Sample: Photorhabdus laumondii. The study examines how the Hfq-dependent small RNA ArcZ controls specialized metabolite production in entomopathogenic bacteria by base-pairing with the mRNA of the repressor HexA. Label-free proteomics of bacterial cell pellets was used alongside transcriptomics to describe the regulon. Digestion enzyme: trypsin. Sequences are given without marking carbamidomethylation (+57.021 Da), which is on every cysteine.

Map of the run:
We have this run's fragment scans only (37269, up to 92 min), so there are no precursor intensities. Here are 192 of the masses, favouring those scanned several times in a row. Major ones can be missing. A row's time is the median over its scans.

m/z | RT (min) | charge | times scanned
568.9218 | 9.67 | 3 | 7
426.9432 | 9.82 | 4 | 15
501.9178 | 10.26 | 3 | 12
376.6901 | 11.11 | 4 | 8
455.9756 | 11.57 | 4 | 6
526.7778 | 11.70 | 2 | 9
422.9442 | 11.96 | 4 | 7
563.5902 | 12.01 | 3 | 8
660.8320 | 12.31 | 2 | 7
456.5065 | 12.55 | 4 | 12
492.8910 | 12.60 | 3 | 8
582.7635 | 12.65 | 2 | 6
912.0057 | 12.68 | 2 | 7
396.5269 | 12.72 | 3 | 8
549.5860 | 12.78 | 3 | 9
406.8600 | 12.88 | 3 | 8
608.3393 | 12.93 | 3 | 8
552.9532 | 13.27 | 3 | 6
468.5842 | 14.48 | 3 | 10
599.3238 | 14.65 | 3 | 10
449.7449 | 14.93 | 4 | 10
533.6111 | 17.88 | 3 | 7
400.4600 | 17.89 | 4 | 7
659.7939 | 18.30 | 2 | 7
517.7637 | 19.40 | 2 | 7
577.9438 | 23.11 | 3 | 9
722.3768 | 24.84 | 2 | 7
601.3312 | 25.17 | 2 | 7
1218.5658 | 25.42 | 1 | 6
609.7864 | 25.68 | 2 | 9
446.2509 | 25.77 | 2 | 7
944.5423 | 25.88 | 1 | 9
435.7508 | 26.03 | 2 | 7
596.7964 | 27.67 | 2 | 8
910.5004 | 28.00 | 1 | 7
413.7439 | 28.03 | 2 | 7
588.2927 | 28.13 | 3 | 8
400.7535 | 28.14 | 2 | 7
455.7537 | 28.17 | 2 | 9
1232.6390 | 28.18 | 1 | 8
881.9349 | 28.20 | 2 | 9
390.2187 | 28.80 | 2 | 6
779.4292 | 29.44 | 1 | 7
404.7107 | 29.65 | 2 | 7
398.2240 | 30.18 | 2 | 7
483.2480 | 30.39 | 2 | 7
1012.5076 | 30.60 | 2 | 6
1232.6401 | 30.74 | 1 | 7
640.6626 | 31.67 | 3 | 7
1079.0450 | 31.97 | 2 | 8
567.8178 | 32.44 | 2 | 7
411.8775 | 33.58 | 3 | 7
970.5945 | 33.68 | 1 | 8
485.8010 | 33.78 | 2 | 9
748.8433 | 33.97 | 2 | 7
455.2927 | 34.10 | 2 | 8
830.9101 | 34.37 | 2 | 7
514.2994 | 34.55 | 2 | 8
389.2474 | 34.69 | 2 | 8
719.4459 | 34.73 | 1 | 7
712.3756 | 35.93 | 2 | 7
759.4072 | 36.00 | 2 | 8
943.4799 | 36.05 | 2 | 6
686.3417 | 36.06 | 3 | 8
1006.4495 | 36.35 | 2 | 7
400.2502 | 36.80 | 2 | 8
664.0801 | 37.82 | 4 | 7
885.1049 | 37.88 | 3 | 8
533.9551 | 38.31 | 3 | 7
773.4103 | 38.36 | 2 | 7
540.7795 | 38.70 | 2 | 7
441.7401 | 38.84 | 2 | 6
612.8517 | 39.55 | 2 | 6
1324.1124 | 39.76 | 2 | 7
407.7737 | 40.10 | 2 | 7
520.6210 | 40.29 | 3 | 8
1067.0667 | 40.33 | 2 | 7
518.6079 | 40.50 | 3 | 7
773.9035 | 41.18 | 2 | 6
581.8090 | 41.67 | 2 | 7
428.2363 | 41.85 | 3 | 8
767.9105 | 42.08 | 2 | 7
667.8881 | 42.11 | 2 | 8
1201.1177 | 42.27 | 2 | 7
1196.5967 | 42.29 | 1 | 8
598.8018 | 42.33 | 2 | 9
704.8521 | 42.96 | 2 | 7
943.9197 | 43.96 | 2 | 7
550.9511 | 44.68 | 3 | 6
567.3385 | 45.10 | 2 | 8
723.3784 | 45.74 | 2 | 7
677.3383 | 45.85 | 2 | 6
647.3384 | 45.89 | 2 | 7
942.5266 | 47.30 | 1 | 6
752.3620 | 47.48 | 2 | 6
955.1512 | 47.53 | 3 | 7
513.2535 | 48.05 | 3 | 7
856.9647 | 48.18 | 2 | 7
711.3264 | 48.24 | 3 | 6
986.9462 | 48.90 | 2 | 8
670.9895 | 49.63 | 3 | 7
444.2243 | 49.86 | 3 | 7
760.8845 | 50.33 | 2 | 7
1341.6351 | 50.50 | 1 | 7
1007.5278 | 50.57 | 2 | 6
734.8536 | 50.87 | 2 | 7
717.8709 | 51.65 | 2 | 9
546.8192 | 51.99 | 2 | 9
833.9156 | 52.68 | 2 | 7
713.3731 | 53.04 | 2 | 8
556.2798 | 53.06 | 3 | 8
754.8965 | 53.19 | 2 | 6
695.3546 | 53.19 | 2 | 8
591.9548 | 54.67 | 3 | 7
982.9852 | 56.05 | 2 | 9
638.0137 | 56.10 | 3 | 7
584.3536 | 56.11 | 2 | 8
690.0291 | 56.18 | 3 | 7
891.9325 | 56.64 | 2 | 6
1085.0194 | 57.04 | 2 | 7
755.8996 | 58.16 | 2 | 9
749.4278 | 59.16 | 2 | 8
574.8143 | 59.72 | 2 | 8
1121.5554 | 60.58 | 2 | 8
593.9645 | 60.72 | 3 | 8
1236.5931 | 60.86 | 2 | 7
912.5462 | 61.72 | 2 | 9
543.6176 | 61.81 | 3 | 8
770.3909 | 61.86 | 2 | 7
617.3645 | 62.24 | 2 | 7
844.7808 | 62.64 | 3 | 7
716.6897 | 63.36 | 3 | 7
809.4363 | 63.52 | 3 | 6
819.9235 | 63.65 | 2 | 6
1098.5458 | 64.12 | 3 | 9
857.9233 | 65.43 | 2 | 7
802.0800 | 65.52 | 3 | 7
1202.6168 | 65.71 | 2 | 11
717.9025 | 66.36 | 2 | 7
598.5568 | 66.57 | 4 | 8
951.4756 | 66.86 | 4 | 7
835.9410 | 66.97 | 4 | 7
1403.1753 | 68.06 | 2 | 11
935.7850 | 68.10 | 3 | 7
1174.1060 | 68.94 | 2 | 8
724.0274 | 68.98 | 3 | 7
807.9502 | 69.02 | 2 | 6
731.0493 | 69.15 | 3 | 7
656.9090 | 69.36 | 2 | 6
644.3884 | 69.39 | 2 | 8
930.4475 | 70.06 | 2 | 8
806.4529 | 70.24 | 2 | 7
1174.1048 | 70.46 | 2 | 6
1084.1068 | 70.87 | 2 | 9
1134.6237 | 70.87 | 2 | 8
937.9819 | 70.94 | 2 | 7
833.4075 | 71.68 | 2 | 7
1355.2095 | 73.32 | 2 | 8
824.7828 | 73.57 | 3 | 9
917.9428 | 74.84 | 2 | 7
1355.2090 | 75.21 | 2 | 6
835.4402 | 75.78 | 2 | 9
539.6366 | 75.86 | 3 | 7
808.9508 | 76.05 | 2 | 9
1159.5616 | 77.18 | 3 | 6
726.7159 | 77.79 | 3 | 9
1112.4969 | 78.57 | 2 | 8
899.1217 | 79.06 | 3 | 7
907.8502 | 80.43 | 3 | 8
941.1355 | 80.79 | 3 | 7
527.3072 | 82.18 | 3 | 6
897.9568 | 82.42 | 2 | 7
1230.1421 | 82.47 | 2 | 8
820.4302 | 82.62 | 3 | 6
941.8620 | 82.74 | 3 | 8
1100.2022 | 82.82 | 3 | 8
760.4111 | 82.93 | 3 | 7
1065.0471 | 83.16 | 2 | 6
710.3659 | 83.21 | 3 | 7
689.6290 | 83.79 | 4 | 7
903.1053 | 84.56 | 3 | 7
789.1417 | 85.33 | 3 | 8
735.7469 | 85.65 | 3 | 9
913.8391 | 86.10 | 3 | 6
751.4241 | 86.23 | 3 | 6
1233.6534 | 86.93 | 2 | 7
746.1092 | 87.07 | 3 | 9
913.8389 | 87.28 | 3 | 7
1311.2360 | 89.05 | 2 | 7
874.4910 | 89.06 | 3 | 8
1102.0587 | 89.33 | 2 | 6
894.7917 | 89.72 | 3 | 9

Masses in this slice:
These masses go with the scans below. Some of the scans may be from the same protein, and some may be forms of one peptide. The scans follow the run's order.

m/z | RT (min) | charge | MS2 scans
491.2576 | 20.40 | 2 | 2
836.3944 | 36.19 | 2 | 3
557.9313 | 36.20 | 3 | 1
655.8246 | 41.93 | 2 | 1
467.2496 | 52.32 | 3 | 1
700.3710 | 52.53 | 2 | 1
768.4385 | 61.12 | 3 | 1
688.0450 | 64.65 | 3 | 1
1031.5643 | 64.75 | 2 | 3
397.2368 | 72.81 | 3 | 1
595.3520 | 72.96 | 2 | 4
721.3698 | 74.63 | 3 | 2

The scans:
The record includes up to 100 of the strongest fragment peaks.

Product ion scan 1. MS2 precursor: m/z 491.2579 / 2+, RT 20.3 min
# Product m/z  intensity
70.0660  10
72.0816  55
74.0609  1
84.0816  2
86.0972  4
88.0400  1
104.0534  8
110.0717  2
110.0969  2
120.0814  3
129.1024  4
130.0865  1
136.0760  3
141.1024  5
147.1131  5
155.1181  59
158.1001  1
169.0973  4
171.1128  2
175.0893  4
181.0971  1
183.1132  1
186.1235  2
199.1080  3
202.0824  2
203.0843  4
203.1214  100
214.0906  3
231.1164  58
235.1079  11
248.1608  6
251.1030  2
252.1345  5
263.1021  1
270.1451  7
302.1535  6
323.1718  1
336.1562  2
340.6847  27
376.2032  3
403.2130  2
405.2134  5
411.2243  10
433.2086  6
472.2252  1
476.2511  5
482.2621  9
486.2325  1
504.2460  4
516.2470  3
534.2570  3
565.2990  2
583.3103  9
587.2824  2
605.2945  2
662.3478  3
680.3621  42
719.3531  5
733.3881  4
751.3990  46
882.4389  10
Putative peptide: VMAPTAYTK
Confidence: 99%
Also possible: n/a
Labelled peaks:
y1	147.1131
y2	248.1608
y3	411.2243
y4	482.2621
y5	583.3103
y6	680.3621
y6++	340.6847
y7	751.3990
y7++	376.2032
y8	882.4389
b2	231.1164
b3	302.1535
y1-H2O	129.1024
y1-NH3	130.0865
y5-H2O	565.2990
y6-H2O	662.3478
y7-H2O	733.3881
y8-NH3++	433.2086
a2	203.1214
int. AP-CO	141.1024
int. AP	169.0973
int. PT-CO	171.1128
int. MA-CO	175.0893
int. PT-H2O	181.0971
int. PT	199.1080
int. MA	203.0843
int. AY	235.1079
int. APT-H2O	252.1345
int. APT	270.1451
int. TAY	336.1562
int. PTAYT	534.2570
imm(P)	70.0660
imm(V)	72.0816
imm(T)	74.0609
imm(K-NH3)	84.0816
imm(M)	104.0534
imm(Y)	136.0760

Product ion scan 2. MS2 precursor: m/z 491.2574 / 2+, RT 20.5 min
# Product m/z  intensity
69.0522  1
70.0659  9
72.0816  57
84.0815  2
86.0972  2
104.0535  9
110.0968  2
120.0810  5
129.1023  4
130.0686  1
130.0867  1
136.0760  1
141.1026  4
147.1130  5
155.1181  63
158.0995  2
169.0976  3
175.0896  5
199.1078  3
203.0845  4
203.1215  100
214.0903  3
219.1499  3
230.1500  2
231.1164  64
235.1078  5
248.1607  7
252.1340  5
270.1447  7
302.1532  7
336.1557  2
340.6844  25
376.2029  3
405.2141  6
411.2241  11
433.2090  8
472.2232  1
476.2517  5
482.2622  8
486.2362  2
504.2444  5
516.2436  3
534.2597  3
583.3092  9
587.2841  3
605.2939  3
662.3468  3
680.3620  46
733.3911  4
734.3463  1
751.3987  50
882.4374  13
Same precursor as scan 1 and at about the same time. The peaks in common include that scan's y3, y4, y5, y6, y6++, y7, y7++ and y8.
Putative peptide: VMAPTAYTK
Confidence: 99%
Also possible: n/a
Labelled peaks:
y1	147.1130
y2	248.1607
y3	411.2241
y4	482.2622
y5	583.3092
y6	680.3620
y6++	340.6844
y7	751.3987
y7++	376.2029
y8	882.4374
b2	231.1164
b3	302.1532
y1-H2O	129.1023
y1-NH3	130.0867
y2-H2O	230.1500
y6-H2O	662.3468
y7-H2O	733.3911
y8-NH3++	433.2090
a2	203.1215
int. AP-CO	141.1026
int. AP	169.0976
int. MA-CO	175.0896
int. PT	199.1078
int. MA	203.0845
int. AY	235.1078
int. APT-H2O	252.1340
int. APT	270.1447
int. TAY	336.1557
int. PTAYT	534.2597
imm(P)	70.0659
imm(V)	72.0816
imm(K-NH3)	84.0815
imm(M)	104.0535
imm(Y)	136.0760

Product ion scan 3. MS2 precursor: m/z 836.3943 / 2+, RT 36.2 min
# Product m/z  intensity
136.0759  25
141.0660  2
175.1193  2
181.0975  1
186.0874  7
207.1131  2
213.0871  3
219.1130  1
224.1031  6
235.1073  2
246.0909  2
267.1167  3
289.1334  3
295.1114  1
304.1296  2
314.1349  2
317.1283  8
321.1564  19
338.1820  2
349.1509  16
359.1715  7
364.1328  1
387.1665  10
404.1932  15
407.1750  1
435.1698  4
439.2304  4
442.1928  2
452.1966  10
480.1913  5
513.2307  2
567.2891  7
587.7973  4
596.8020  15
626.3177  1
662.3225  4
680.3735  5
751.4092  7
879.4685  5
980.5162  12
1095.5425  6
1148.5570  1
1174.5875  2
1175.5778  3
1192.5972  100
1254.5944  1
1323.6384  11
Putative peptide: GGAYMPDTQAIQTYR
Confidence: 99%
Also possible: n/a
Labelled peaks:
y1	175.1193
y2	338.1820
y3	439.2304
y4	567.2891
y5	680.3735
y6	751.4092
y7	879.4685
y8	980.5162
y9	1095.5425
y10	1192.5972
y10++	596.8020
y11	1323.6384
y11++	662.3225
b3	186.0874
b4	349.1509
b5	480.1913
y2-NH3	321.1564
y10-H2O	1174.5875
y10-NH3	1175.5778
y10-H2O++	587.7973
a5	452.1966
int. AY-CO	207.1131
int. PD	213.0871
int. AY	235.1073
int. YM-CO	267.1167
int. YM	295.1114
int. PDT	314.1349
int. PDTQ	442.1928
int. PDTQA	513.2307
int. PDTQAI	626.3177
imm(Y)	136.0759

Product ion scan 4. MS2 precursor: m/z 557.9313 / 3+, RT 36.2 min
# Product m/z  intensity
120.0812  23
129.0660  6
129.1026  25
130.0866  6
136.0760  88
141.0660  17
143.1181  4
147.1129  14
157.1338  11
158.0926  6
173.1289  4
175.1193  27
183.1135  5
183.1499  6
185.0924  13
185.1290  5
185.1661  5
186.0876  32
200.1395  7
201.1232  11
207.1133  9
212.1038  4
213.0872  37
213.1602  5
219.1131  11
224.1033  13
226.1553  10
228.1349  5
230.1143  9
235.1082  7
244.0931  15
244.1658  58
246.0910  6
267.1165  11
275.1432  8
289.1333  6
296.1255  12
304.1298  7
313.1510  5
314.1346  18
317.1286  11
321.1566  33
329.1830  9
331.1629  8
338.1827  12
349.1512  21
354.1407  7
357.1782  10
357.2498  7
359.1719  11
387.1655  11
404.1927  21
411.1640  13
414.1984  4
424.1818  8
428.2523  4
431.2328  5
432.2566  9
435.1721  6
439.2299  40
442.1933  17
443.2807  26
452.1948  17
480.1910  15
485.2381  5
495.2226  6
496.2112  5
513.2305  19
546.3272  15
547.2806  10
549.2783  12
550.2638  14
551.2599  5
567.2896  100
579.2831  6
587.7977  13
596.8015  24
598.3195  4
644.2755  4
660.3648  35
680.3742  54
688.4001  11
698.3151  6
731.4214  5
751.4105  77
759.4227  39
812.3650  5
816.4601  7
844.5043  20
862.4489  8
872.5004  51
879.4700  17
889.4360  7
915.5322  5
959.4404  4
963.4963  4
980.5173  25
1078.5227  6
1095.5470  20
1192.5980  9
The same neutral mass as scan 3, at another charge and at about the same time. Recurring here: scan 3's y4, y5, y6, y7, y8, y9, y10 and y10++.
Putative peptide: GGAYMPDTQAIQTYR
Confidence: 99%
Also possible: n/a
Labelled peaks:
y1	175.1193
y2	338.1827
y3	439.2299
y4	567.2896
y5	680.3742
y6	751.4105
y7	879.4700
y8	980.5173
y9	1095.5470
y10	1192.5980
y10++	596.8015
b3	186.0876
b4	349.1512
b5	480.1910
y2-NH3	321.1566
y4-H2O	549.2783
y4-NH3	550.2638
y4-H2O++	275.1432
y7-NH3	862.4489
y7-H2O++	431.2328
y8-NH3	963.4963
y9-NH3	1078.5227
y10-H2O++	587.7977
a3	158.0926
a5	452.1948
int. GA	129.0660
int. AI-CO	157.1338
int. PD-CO	185.0924
int. AI	185.1290
int. AY-CO	207.1133
int. TQ-H2O	212.1038
int. PD	213.0872
int. TQ	230.1143
int. AY	235.1082
int. PDT-H2O	296.1255
int. PDT	314.1346
int. PDTQ	442.1933
int. PDTQA	513.2305
imm(Y)	136.0760
y4-NH3 M+1	551.2599

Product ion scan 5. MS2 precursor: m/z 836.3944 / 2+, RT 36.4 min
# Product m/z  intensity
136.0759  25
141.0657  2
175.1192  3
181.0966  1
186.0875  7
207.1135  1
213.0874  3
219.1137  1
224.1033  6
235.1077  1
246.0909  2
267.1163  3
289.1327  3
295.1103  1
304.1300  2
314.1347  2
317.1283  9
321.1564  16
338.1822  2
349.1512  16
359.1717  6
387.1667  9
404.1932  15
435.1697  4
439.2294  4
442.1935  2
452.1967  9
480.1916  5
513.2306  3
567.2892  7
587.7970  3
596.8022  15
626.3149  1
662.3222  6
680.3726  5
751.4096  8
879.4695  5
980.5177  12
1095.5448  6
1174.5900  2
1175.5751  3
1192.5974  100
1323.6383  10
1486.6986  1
Same precursor as scan 3 and at about the same time. The peaks in common include that scan's y6, y7, y8, y9, y10, y10++, y11 and y11++.
Putative peptide: GGAYMPDTQAIQTYR
Confidence: 99%
Also possible: n/a
Labelled peaks:
y1	175.1192
y2	338.1822
y3	439.2294
y4	567.2892
y5	680.3726
y6	751.4096
y7	879.4695
y8	980.5177
y9	1095.5448
y10	1192.5974
y10++	596.8022
y11	1323.6383
y11++	662.3222
y12	1486.6986
b3	186.0875
b4	349.1512
b5	480.1916
y2-NH3	321.1564
y10-H2O	1174.5900
y10-NH3	1175.5751
y10-H2O++	587.7970
a5	452.1967
int. AY-CO	207.1135
int. PD	213.0874
int. AY	235.1077
int. YM-CO	267.1163
int. YM	295.1103
int. PDT	314.1347
int. PDTQ	442.1935
int. PDTQA	513.2306
int. PDTQAI	626.3149
imm(Y)	136.0759

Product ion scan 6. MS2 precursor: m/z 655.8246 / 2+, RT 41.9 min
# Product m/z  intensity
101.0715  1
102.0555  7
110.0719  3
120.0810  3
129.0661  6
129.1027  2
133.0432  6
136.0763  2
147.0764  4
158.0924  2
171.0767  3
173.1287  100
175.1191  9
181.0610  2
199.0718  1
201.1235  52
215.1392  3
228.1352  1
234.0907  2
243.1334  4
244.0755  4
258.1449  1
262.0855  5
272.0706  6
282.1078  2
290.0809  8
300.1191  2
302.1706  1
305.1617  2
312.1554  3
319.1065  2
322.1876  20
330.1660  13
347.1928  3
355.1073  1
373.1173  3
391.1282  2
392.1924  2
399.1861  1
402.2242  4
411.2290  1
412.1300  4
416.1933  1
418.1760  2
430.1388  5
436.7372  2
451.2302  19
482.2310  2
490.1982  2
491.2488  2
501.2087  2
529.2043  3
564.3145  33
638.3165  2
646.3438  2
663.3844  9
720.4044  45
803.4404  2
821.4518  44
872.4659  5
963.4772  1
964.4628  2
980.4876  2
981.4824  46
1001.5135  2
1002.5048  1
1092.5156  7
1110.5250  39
Putative peptide: SLECTGVIEFR
Confidence: 99%
Also possible: n/a
Labelled peaks:
y1	175.1191
y2	322.1876
y3	451.2302
y4	564.3145
y5	663.3844
y6	720.4044
y7	821.4518
y7++	411.2290
y8	981.4824
y8++	491.2488
y9	1110.5250
b2	201.1235
b3	330.1660
b4	490.1982
y1-NH3	158.0924
y2-NH3	305.1617
y7-H2O	803.4404
y7-H2O++	402.2242
y8-H2O	963.4772
y8-NH3	964.4628
y9-H2O	1092.5156
b3-H2O	312.1554
a2	173.1287
a3	302.1706
int. LE-CO	215.1392
int. CT-CO	234.0907
int. LE	243.1334
int. CT-H2O	244.0755
int. TGV	258.1449
int. CT	262.0855
int. EC-H2O	272.0706
int. EC	290.0809
int. CTG	319.1065
int. ECT-H2O	373.1173
int. ECT	391.1282
int. CTGV	418.1760
imm(E)	102.0555
imm(F)	120.0810
imm(C(cam))	133.0432

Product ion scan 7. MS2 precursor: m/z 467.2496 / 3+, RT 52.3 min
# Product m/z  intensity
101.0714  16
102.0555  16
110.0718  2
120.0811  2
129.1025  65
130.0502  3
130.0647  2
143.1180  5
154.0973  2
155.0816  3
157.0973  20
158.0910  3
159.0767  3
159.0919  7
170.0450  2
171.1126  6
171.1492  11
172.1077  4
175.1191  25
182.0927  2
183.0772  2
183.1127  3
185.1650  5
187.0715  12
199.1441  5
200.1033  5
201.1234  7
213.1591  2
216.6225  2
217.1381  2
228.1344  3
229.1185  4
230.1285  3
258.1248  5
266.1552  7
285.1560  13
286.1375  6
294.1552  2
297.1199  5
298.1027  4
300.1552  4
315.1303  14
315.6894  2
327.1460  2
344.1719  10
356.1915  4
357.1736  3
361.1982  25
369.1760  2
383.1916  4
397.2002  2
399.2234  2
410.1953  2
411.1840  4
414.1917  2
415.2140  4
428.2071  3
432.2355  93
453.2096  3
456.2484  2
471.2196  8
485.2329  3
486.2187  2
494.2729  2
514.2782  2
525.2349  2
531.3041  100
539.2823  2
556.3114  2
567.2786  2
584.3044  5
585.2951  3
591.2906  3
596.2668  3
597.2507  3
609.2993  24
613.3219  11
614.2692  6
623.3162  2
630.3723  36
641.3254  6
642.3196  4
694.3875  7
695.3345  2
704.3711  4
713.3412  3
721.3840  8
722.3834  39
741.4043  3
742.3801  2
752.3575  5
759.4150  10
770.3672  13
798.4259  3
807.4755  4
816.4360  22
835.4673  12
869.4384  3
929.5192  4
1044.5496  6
Putative peptide: GVQADLGEVVAWR
Confidence: 99%
Also possible: n/a
Labelled peaks:
y1	175.1191
y2	361.1982
y3	432.2355
y3++	216.6225
y4	531.3041
y4++	266.1552
y5	630.3723
y5++	315.6894
y6	759.4150
y7	816.4360
y8	929.5192
y9	1044.5496
y11+++	415.2140
b2	157.0973
b3	285.1560
b4	356.1915
b5	471.2196
b6	584.3044
b7	641.3254
b8	770.3672
b9	869.4384
y1-NH3	158.0910
y2-NH3	344.1719
y4-NH3	514.2782
y6-H2O	741.4043
y7-H2O	798.4259
b5-H2O	453.2096
b6-NH3	567.2786
b7-H2O	623.3162
b8-H2O	752.3575
a2	129.1025
a6	556.3114
a7	613.3219
a8	742.3801
int. LG-CO	143.1180
int. AD-CO	159.0767
int. LG	171.1126
int. VV-CO	171.1492
int. QA-CO	172.1077
int. AD	187.0715
int. VV	199.1441
int. QA	200.1033
int. DL-CO	201.1234
int. VQ	228.1344
int. DL	229.1185
int. AW-CO	230.1285
int. AW	258.1248
int. DLG	286.1375
int. ADL	300.1552
int. QAD	315.1303
int. ADLG	357.1736
int. LGEV	399.2234
int. VQAD	414.1917
int. QADL	428.2071
imm(Q)	101.0714
imm(E)	102.0555
imm(W)	159.0919
b7 M+1	642.3196

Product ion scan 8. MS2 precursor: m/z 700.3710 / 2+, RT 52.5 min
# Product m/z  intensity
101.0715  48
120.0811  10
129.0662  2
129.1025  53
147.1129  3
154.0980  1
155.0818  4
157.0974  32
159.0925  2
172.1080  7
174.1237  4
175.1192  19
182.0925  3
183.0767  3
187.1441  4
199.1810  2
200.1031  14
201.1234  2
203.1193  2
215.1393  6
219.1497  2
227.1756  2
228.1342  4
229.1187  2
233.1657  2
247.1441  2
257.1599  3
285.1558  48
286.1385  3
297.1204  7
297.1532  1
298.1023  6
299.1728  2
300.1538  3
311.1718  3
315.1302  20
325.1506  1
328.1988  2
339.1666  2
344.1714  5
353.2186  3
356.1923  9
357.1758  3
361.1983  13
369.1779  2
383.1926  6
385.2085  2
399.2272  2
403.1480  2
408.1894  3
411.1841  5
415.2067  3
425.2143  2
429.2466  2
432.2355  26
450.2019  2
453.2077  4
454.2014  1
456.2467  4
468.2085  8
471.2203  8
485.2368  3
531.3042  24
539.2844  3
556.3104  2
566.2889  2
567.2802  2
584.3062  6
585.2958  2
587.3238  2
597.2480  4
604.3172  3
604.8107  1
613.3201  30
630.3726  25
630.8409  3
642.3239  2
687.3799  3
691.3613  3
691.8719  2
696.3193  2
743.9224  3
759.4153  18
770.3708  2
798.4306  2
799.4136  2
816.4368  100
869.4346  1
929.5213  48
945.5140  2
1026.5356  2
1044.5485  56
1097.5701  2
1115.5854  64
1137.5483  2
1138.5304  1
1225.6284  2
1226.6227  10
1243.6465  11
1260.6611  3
Same neutral mass as scan 7, in a different charge state and at about the same time. Shared peaks include that scan's y2, y3, y4, y5, y6, y7, y8 and y9.
Putative peptide: GVQADLGEVVAWR
Confidence: 99%
Also possible: n/a
Labelled peaks:
y1	175.1192
y2	361.1983
y3	432.2355
y4	531.3042
y5	630.3726
y6	759.4153
y7	816.4368
y8	929.5213
y9	1044.5485
y10	1115.5854
y11	1243.6465
b2	157.0974
b3	285.1558
b4	356.1923
b5	471.2203
b6	584.3062
b8	770.3708
b9	869.4346
b12	1225.6284
y2-NH3	344.1714
y3-NH3	415.2067
y7-H2O	798.4306
y7-NH3	799.4136
y9-H2O	1026.5356
y10-H2O	1097.5701
y11-NH3	1226.6227
y11-H2O++	613.3201
b4-NH3	339.1666
b5-H2O	453.2077
b6-H2O	566.2889
b6-NH3	567.2802
a2	129.1025
a3	257.1599
a4	328.1988
a6	556.3104
precursor-H2O++	691.3613
int. QA-CO	172.1080
int. QA	200.1031
int. DL-CO	201.1234
int. VQ	228.1342
int. DL	229.1187
int. DLG	286.1385
int. VQA	299.1728
int. ADL	300.1538
int. QAD	315.1302
int. ADLG	357.1758
int. GEVV	385.2085
int. LGEV	399.2272
imm(Q)	101.0715
imm(W)	159.0925
precursor-H2O++ M+1	691.8719

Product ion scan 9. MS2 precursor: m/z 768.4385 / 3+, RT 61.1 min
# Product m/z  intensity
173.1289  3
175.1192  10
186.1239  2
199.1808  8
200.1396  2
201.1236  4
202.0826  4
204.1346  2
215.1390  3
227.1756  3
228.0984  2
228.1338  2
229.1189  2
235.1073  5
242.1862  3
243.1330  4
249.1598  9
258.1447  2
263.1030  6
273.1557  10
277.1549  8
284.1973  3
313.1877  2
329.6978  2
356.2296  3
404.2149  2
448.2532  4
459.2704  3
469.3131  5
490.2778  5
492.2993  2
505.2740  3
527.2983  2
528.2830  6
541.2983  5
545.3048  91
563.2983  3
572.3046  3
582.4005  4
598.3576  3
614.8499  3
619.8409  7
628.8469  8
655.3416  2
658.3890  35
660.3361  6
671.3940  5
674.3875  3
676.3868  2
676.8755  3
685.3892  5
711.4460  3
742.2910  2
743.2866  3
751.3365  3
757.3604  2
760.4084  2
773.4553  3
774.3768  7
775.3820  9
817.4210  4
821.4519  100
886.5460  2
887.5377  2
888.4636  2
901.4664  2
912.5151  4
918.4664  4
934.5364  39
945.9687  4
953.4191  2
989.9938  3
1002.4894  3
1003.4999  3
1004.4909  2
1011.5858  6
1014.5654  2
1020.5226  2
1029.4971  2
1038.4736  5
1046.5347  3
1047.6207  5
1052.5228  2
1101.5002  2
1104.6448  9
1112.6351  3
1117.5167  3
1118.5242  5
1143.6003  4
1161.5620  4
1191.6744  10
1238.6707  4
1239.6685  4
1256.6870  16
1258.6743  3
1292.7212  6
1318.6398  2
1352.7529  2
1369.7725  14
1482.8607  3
Putative peptide: IKNIIESNVTSGLIYLPSSVR
Confidence: 99%
Also possible: n/a
Labelled peaks:
y1	175.1192
y4	448.2532
y5	545.3048
y5++	273.1557
y6	658.3890
y6++	329.6978
y7	821.4519
y8	934.5364
y9	1047.6207
y10	1104.6448
y11	1191.6744
y12	1292.7212
b2	242.1862
b3	356.2296
b4	469.3131
b5	582.4005
b6	711.4460
b8	912.5151
b9	1011.5858
b10	1112.6351
b12	1256.6870
b12++	628.8469
b13	1369.7725
b13++	685.3892
b14	1482.8607
y5-H2O	527.2983
y5-NH3	528.2830
b12-H2O	1238.6707
b12-NH3	1239.6685
b12-H2O++	619.8409
b13-NH3	1352.7529
b13-H2O++	676.3868
b13-NH3++	676.8755
int. VT-CO	173.1289
int. II-CO	199.1808
int. NI-CO	200.1396
int. VT	201.1236
int. SN	202.0826
int. IE-CO	215.1390
int. II	227.1756
int. NI	228.1338
int. IE	243.1330
int. IY-CO	249.1598
int. SGL	258.1447
int. IY	277.1549
int. GLI	284.1973
Likely also present: MGADGFYIQSLDDLNNSGNLR (3+, m/z 767.36): y4 459.2704, y6 660.3361, b7 742.2910, y7 774.3768, y9 1002.4894, y10 1117.5167

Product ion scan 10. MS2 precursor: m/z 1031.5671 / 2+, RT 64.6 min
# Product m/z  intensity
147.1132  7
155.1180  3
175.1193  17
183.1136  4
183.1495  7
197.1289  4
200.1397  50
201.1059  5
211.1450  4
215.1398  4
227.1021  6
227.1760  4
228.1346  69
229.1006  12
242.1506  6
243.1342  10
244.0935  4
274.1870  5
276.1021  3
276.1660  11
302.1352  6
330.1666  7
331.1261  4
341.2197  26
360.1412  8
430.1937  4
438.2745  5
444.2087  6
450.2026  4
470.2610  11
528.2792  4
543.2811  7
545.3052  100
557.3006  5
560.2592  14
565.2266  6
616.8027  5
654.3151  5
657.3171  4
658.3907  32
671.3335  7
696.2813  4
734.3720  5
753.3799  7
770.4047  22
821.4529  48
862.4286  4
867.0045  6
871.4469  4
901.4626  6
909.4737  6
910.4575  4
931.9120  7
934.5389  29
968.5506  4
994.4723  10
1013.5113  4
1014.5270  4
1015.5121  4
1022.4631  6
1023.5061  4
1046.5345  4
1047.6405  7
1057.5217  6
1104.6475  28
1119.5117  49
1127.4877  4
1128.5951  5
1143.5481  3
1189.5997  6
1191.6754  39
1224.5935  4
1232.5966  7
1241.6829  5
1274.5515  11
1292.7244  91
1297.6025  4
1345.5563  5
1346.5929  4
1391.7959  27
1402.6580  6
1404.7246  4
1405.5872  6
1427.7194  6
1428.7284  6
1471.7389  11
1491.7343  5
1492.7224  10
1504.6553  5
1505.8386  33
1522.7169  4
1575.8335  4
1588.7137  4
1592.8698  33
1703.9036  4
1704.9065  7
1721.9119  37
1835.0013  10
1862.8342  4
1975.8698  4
Against scan 9, this peptide measures about 241.17 Da lighter. Shared peaks include scan 9's y1, y5, y6, y7, y8, y10, y11 and y12. Shifted by that mass: that scan's b4 to 228.1346 (b2 here), b5 to 341.2197 (b3 here), b6 to 470.2610 (b4 here), b8 to 671.3335 (b6 here), b9 to 770.4047 (b7 here).
Putative peptide: NIIESNVTSGLIYLPSSVR
Confidence: 99%
Also possible: n/a
Labelled peaks:
y1	175.1193
y2	274.1870
y5	545.3052
y6	658.3907
y7	821.4529
y8	934.5389
y10	1104.6475
y11	1191.6754
y12	1292.7244
y13	1391.7959
y14	1505.8386
y15	1592.8698
y16	1721.9119
y17	1835.0013
b2	228.1346
b3	341.2197
b4	470.2610
b5	557.3006
b6	671.3335
b7	770.4047
b8	871.4469
b10	1015.5121
b11	1128.5951
b12	1241.6829
y5-NH3	528.2792
y15-NH3	1575.8335
y16-H2O	1703.9036
b6-NH3	654.3151
b7-NH3	753.3799
a2	200.1397
int. LP-CO	183.1495
int. LP	211.1450
int. IE-CO	215.1398
int. II	227.1760
int. IE	243.1342
int. IES	330.1666
int. ESN	331.1261
int. ESNV	430.1937
int. IESN	444.2087
y16-H2O M+1	1704.9065

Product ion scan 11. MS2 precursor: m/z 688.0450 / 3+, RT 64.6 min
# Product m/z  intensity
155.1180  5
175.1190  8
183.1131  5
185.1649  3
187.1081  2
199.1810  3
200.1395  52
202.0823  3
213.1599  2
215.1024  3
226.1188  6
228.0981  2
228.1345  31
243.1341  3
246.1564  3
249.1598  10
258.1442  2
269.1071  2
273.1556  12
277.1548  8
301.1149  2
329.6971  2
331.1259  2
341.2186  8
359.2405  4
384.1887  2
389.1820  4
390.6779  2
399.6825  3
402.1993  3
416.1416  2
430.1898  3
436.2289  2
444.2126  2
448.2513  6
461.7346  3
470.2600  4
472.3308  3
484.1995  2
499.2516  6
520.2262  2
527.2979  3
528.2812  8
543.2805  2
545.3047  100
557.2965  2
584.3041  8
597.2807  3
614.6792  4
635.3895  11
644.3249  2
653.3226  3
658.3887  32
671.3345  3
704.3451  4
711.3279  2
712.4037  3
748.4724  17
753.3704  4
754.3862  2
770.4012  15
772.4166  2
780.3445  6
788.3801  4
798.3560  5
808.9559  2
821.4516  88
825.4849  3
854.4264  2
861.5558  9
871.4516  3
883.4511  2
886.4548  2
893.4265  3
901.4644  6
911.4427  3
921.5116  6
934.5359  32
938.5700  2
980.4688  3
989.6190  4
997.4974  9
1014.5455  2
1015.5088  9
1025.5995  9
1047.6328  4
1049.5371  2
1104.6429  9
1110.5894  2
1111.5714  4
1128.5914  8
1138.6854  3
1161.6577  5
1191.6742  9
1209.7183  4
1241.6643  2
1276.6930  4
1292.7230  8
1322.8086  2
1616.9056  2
The same neutral mass as scan 10, in a different charge state and at about the same time. The peaks in common include scan 10's y1, y5, y6, y7, y8, y10, y11 and y12.
Putative peptide: NIIESNVTSGLIYLPSSVR
Confidence: 99%
Also possible: n/a
Labelled peaks:
y1	175.1190
y4	448.2513
y5	545.3047
y5++	273.1556
y6	658.3887
y6++	329.6971
y7	821.4516
y8	934.5359
y10	1104.6429
y11	1191.6742
y12	1292.7230
b2	228.1345
b3	341.2186
b4	470.2600
b5	557.2965
b6	671.3345
b7	770.4012
b8	871.4516
b10	1015.5088
b11	1128.5914
b12	1241.6643
y5-H2O	527.2979
y5-NH3	528.2812
b6-H2O	653.3226
b8-NH3	854.4264
b10-H2O	997.4974
b11-H2O	1110.5894
b11-NH3	1111.5714
a2	200.1395
int. SV	187.1081
int. SN	202.0823
int. IE	243.1341
int. IY-CO	249.1598
int. SGL	258.1442
int. IY	277.1548
int. ESN	331.1259
int. SNVT	402.1993
int. ESNV	430.1898
int. IESN	444.2126

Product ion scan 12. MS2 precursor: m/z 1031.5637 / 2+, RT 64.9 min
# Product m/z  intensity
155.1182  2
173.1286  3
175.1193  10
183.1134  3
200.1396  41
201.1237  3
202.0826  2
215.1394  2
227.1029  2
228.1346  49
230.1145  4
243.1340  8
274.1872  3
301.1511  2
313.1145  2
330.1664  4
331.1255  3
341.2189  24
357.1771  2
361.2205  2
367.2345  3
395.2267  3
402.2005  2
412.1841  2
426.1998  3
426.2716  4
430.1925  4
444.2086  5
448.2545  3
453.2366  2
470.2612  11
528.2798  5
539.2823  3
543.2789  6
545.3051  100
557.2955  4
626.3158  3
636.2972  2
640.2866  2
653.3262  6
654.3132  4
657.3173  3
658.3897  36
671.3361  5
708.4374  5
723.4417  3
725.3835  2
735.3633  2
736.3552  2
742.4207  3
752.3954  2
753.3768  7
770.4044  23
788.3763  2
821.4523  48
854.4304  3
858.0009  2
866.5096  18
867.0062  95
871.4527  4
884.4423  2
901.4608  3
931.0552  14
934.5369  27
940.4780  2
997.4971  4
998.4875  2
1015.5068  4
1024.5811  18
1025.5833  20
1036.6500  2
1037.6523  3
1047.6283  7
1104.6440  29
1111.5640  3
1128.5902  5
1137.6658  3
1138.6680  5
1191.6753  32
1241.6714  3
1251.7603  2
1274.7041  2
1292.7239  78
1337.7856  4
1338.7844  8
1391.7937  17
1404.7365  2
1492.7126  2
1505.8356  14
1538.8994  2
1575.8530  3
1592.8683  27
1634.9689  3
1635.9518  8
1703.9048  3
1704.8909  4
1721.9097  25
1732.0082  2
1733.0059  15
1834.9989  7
The same neutral mass as scan 11, in a different charge state and at about the same time. The peaks in common include scan 11's y4, y5, y6, y7, y8, y10, y11 and y12.
Putative peptide: NIIESNVTSGLIYLPSSVR
Confidence: 99%
Also possible: n/a
Labelled peaks:
y1	175.1193
y2	274.1872
y3	361.2205
y4	448.2545
y5	545.3051
y6	658.3897
y7	821.4523
y8	934.5369
y9	1047.6283
y10	1104.6440
y11	1191.6753
y12	1292.7239
y13	1391.7937
y14	1505.8356
y15	1592.8683
y16	1721.9097
y17	1834.9989
b2	228.1346
b3	341.2189
b4	470.2612
b5	557.2955
b6	671.3361
b7	770.4044
b8	871.4527
b10	1015.5068
b11	1128.5902
b12	1241.6714
b13	1404.7365
y5-NH3	528.2798
y12-H2O	1274.7041
y15-NH3	1575.8530
y16-H2O	1703.9048
y16-NH3	1704.8909
b4-NH3	453.2366
b5-H2O	539.2823
b6-H2O	653.3262
b6-NH3	654.3132
b7-H2O	752.3954
b7-NH3	753.3768
b8-NH3	854.4304
b9-H2O	940.4780
b10-H2O	997.4971
b10-NH3	998.4875
b11-NH3	1111.5640
a2	200.1396
a7	742.4207
int. VT-CO	173.1286
int. VT-H2O	183.1134
int. VT	201.1237
int. SN	202.0826
int. IE-CO	215.1394
int. IE	243.1340
int. SNV	301.1511
int. ESN-H2O	313.1145
int. IES	330.1664
int. ESN	331.1255
int. SNVT	402.2005
int. ESNV	430.1925
int. IESN	444.2086

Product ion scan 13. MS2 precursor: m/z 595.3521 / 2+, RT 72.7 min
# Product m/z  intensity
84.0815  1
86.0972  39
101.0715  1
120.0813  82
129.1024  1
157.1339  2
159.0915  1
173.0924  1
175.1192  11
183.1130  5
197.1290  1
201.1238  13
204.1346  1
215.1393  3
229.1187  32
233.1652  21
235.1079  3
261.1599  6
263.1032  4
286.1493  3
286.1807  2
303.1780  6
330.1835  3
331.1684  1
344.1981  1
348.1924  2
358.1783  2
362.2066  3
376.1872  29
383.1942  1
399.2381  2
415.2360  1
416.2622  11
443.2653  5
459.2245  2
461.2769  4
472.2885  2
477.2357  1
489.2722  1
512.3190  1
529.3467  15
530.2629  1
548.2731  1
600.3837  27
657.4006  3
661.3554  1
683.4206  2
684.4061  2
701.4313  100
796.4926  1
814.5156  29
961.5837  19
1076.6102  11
Putative peptide: LDFITALLQR
Confidence: 99%
Also possible: n/a
Labelled peaks:
y1	175.1192
y2	303.1780
y3	416.2622
y4	529.3467
y5	600.3837
y6	701.4313
y7	814.5156
y8	961.5837
y9	1076.6102
b2	229.1187
b3	376.1872
b4	489.2722
b6	661.3554
y2-NH3	286.1493
y3-NH3	399.2381
y4-NH3	512.3190
y6-H2O	683.4206
y6-NH3	684.4061
y8-H2O++	472.2885
b3-H2O	358.1783
a2	201.1238
a3	348.1924
a4	461.2769
int. TA	173.0924
int. IT-H2O	197.1290
int. IT	215.1393
int. FI-CO	233.1652
int. DF-CO	235.1079
int. FI	261.1599
int. DF	263.1032
int. ITA	286.1807
int. FIT-H2O	344.1981
int. FIT	362.2066
int. DFIT	477.2357
imm(L/I)	86.0972
imm(Q)	101.0715
imm(F)	120.0813

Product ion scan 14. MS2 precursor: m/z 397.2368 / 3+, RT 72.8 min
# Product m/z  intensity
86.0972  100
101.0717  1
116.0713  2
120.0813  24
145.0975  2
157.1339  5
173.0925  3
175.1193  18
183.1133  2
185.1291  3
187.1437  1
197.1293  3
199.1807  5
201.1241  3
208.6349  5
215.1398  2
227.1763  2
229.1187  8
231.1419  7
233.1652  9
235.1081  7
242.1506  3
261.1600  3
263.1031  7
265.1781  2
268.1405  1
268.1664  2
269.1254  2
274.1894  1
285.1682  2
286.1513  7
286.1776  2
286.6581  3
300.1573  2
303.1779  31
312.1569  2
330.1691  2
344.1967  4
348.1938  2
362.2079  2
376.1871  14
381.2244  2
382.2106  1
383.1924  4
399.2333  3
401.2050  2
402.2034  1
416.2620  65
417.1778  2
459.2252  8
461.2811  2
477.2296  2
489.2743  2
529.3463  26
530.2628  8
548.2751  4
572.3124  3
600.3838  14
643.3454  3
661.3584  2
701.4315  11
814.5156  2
The same neutral mass as scan 13, in a different charge state and at about the same time. The peaks in common include scan 13's b6, y1, y2, y3, y4, y5, y6 and y7.
Putative peptide: LDFITALLQR
Confidence: 99%
Also possible: n/a
Labelled peaks:
y1	175.1193
y2	303.1779
y3	416.2620
y3++	208.6349
y4	529.3463
y4++	265.1781
y5	600.3838
y6	701.4315
y7	814.5156
b2	229.1187
b3	376.1871
b4	489.2743
b6	661.3584
y2-H2O	285.1682
y2-NH3	286.1513
y3-NH3	399.2333
b5-H2O	572.3124
b6-H2O	643.3454
a2	201.1241
a3	348.1938
a4	461.2811
int. TA-CO	145.0975
int. AL-CO	157.1339
int. TA	173.0925
int. AL	185.1291
int. IT-CO	187.1437
int. IT-H2O	197.1293
int. LL-CO	199.1807
int. IT	215.1398
int. LL	227.1763
int. FI-CO	233.1652
int. DF-CO	235.1081
int. LQ	242.1506
int. FI	261.1600
int. DF	263.1031
int. ITA-H2O	268.1664
int. ITA	286.1776
int. FIT-H2O	344.1967
int. FIT	362.2079
int. DFIT	477.2296
imm(L/I)	86.0972
imm(Q)	101.0717
imm(F)	120.0813

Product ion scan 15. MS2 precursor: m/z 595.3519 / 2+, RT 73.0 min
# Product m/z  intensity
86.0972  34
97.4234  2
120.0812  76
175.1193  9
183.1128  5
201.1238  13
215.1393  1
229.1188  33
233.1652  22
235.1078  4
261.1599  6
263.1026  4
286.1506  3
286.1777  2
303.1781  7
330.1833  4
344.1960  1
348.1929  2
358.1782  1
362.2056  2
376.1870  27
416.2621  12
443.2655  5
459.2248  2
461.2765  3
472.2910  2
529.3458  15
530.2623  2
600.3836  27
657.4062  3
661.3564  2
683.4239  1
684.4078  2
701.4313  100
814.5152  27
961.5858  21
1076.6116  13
The same precursor as scan 13 and at about the same time. Recurring here: that scan's y2, y3, y4, y5, y6, y7, y8 and y9.
Putative peptide: LDFITALLQR
Confidence: 99%
Also possible: n/a
Labelled peaks:
y1	175.1193
y2	303.1781
y3	416.2621
y4	529.3458
y5	600.3836
y6	701.4313
y7	814.5152
y8	961.5858
y9	1076.6116
b2	229.1188
b3	376.1870
b6	661.3564
y2-NH3	286.1506
y6-H2O	683.4239
y6-NH3	684.4078
y8-H2O++	472.2910
b3-H2O	358.1782
a2	201.1238
a3	348.1929
int. IT	215.1393
int. FI-CO	233.1652
int. DF-CO	235.1078
int. FI	261.1599
int. DF	263.1026
int. ITA	286.1777
int. FIT-H2O	344.1960
int. FIT	362.2056
imm(L/I)	86.0972
imm(F)	120.0812

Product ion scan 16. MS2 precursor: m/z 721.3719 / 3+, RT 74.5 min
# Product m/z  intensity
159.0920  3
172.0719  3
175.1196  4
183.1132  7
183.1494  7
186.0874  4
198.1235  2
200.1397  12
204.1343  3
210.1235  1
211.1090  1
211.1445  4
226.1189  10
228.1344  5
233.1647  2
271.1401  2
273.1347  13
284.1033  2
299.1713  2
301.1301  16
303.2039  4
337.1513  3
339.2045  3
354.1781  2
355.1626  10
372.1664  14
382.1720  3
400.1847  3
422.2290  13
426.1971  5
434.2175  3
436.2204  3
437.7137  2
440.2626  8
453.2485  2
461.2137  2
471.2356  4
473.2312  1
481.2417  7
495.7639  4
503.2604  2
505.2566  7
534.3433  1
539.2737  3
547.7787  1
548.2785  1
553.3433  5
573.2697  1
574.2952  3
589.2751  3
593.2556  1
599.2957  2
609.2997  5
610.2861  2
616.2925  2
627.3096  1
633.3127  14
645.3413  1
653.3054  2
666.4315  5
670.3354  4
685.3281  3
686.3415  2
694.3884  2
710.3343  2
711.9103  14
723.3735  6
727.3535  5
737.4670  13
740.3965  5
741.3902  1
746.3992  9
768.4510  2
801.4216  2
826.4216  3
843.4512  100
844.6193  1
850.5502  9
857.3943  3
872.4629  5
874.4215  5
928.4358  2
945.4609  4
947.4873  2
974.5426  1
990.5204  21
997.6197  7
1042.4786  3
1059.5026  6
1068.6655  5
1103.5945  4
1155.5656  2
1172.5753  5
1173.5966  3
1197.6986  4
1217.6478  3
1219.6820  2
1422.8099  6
Putative peptide: NWAVQAGFANLFPLQACVR
Confidence: 99%
Also possible: n/a
Labelled peaks:
y1	175.1196
y3	434.2175
y4	505.2566
y5	633.3127
y6	746.3992
y7	843.4512
y7++	422.2290
y8	990.5204
y8++	495.7639
y9	1103.5945
y10	1217.6478
b2	301.1301
b3	372.1664
b4	471.2356
b5	599.2957
b6	670.3354
b7	727.3535
b8	874.4215
b9	945.4609
b10	1059.5026
y5-NH3	616.2925
y7-NH3	826.4216
b2-NH3	284.1033
b6-NH3	653.3054
b8-NH3	857.3943
b9-NH3	928.4358
b10-NH3	1042.4786
b11-NH3	1155.5656
a2	273.1347
int. PL-CO	183.1494
int. AN	186.0874
int. PL	211.1445
int. AVQ	299.1713
int. PLQ	339.2045
imm(W)	159.0920
Likely also present: QVGNVELPQEAFLAILHVGK (3+, m/z 721.41): y2 204.1343, b2 228.1344, y3 303.2039, y4 440.2626, y5 553.3433, b6 627.3096, y6 666.4315, y7 737.4670, b7 740.3965, y8 850.5502, y9 997.6197, y10 1068.6655, y11 1197.6986, y13 1422.8099

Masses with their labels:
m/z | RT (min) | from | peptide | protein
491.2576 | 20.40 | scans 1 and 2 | VMAPTAYTK | hpaB
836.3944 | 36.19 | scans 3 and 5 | GGAYMPDTQAIQTYR | hpaB
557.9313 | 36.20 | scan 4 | GGAYMPDTQAIQTYR | hpaB
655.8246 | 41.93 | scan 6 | SLECTGVIEFR | hpaB
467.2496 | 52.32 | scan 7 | GVQADLGEVVAWR | hpaB
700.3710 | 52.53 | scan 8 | GVQADLGEVVAWR | hpaB
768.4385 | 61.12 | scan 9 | IKNIIESNVTSGLIYLPSSVR | hpaB
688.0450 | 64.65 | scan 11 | NIIESNVTSGLIYLPSSVR | hpaB
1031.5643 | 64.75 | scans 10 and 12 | NIIESNVTSGLIYLPSSVR | hpaB
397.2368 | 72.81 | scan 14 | LDFITALLQR | hpaB
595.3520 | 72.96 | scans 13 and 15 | LDFITALLQR | hpaB
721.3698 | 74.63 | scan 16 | NWAVQAGFANLFPLQACVR | hpaB

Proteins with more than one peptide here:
- Scans 1, 2, 3, 4, 5, 6, 7, 8, 9, 10, 11, 12, 13, 14, 15 and 16: 8 peptides of 4-hydroxyphenylacetate 3-monooxygenase, oxygenase component (hpaB, A0A6L9JNE8). These scans cover residues 290-308, 313-346 and 365-409 of its 520 residues.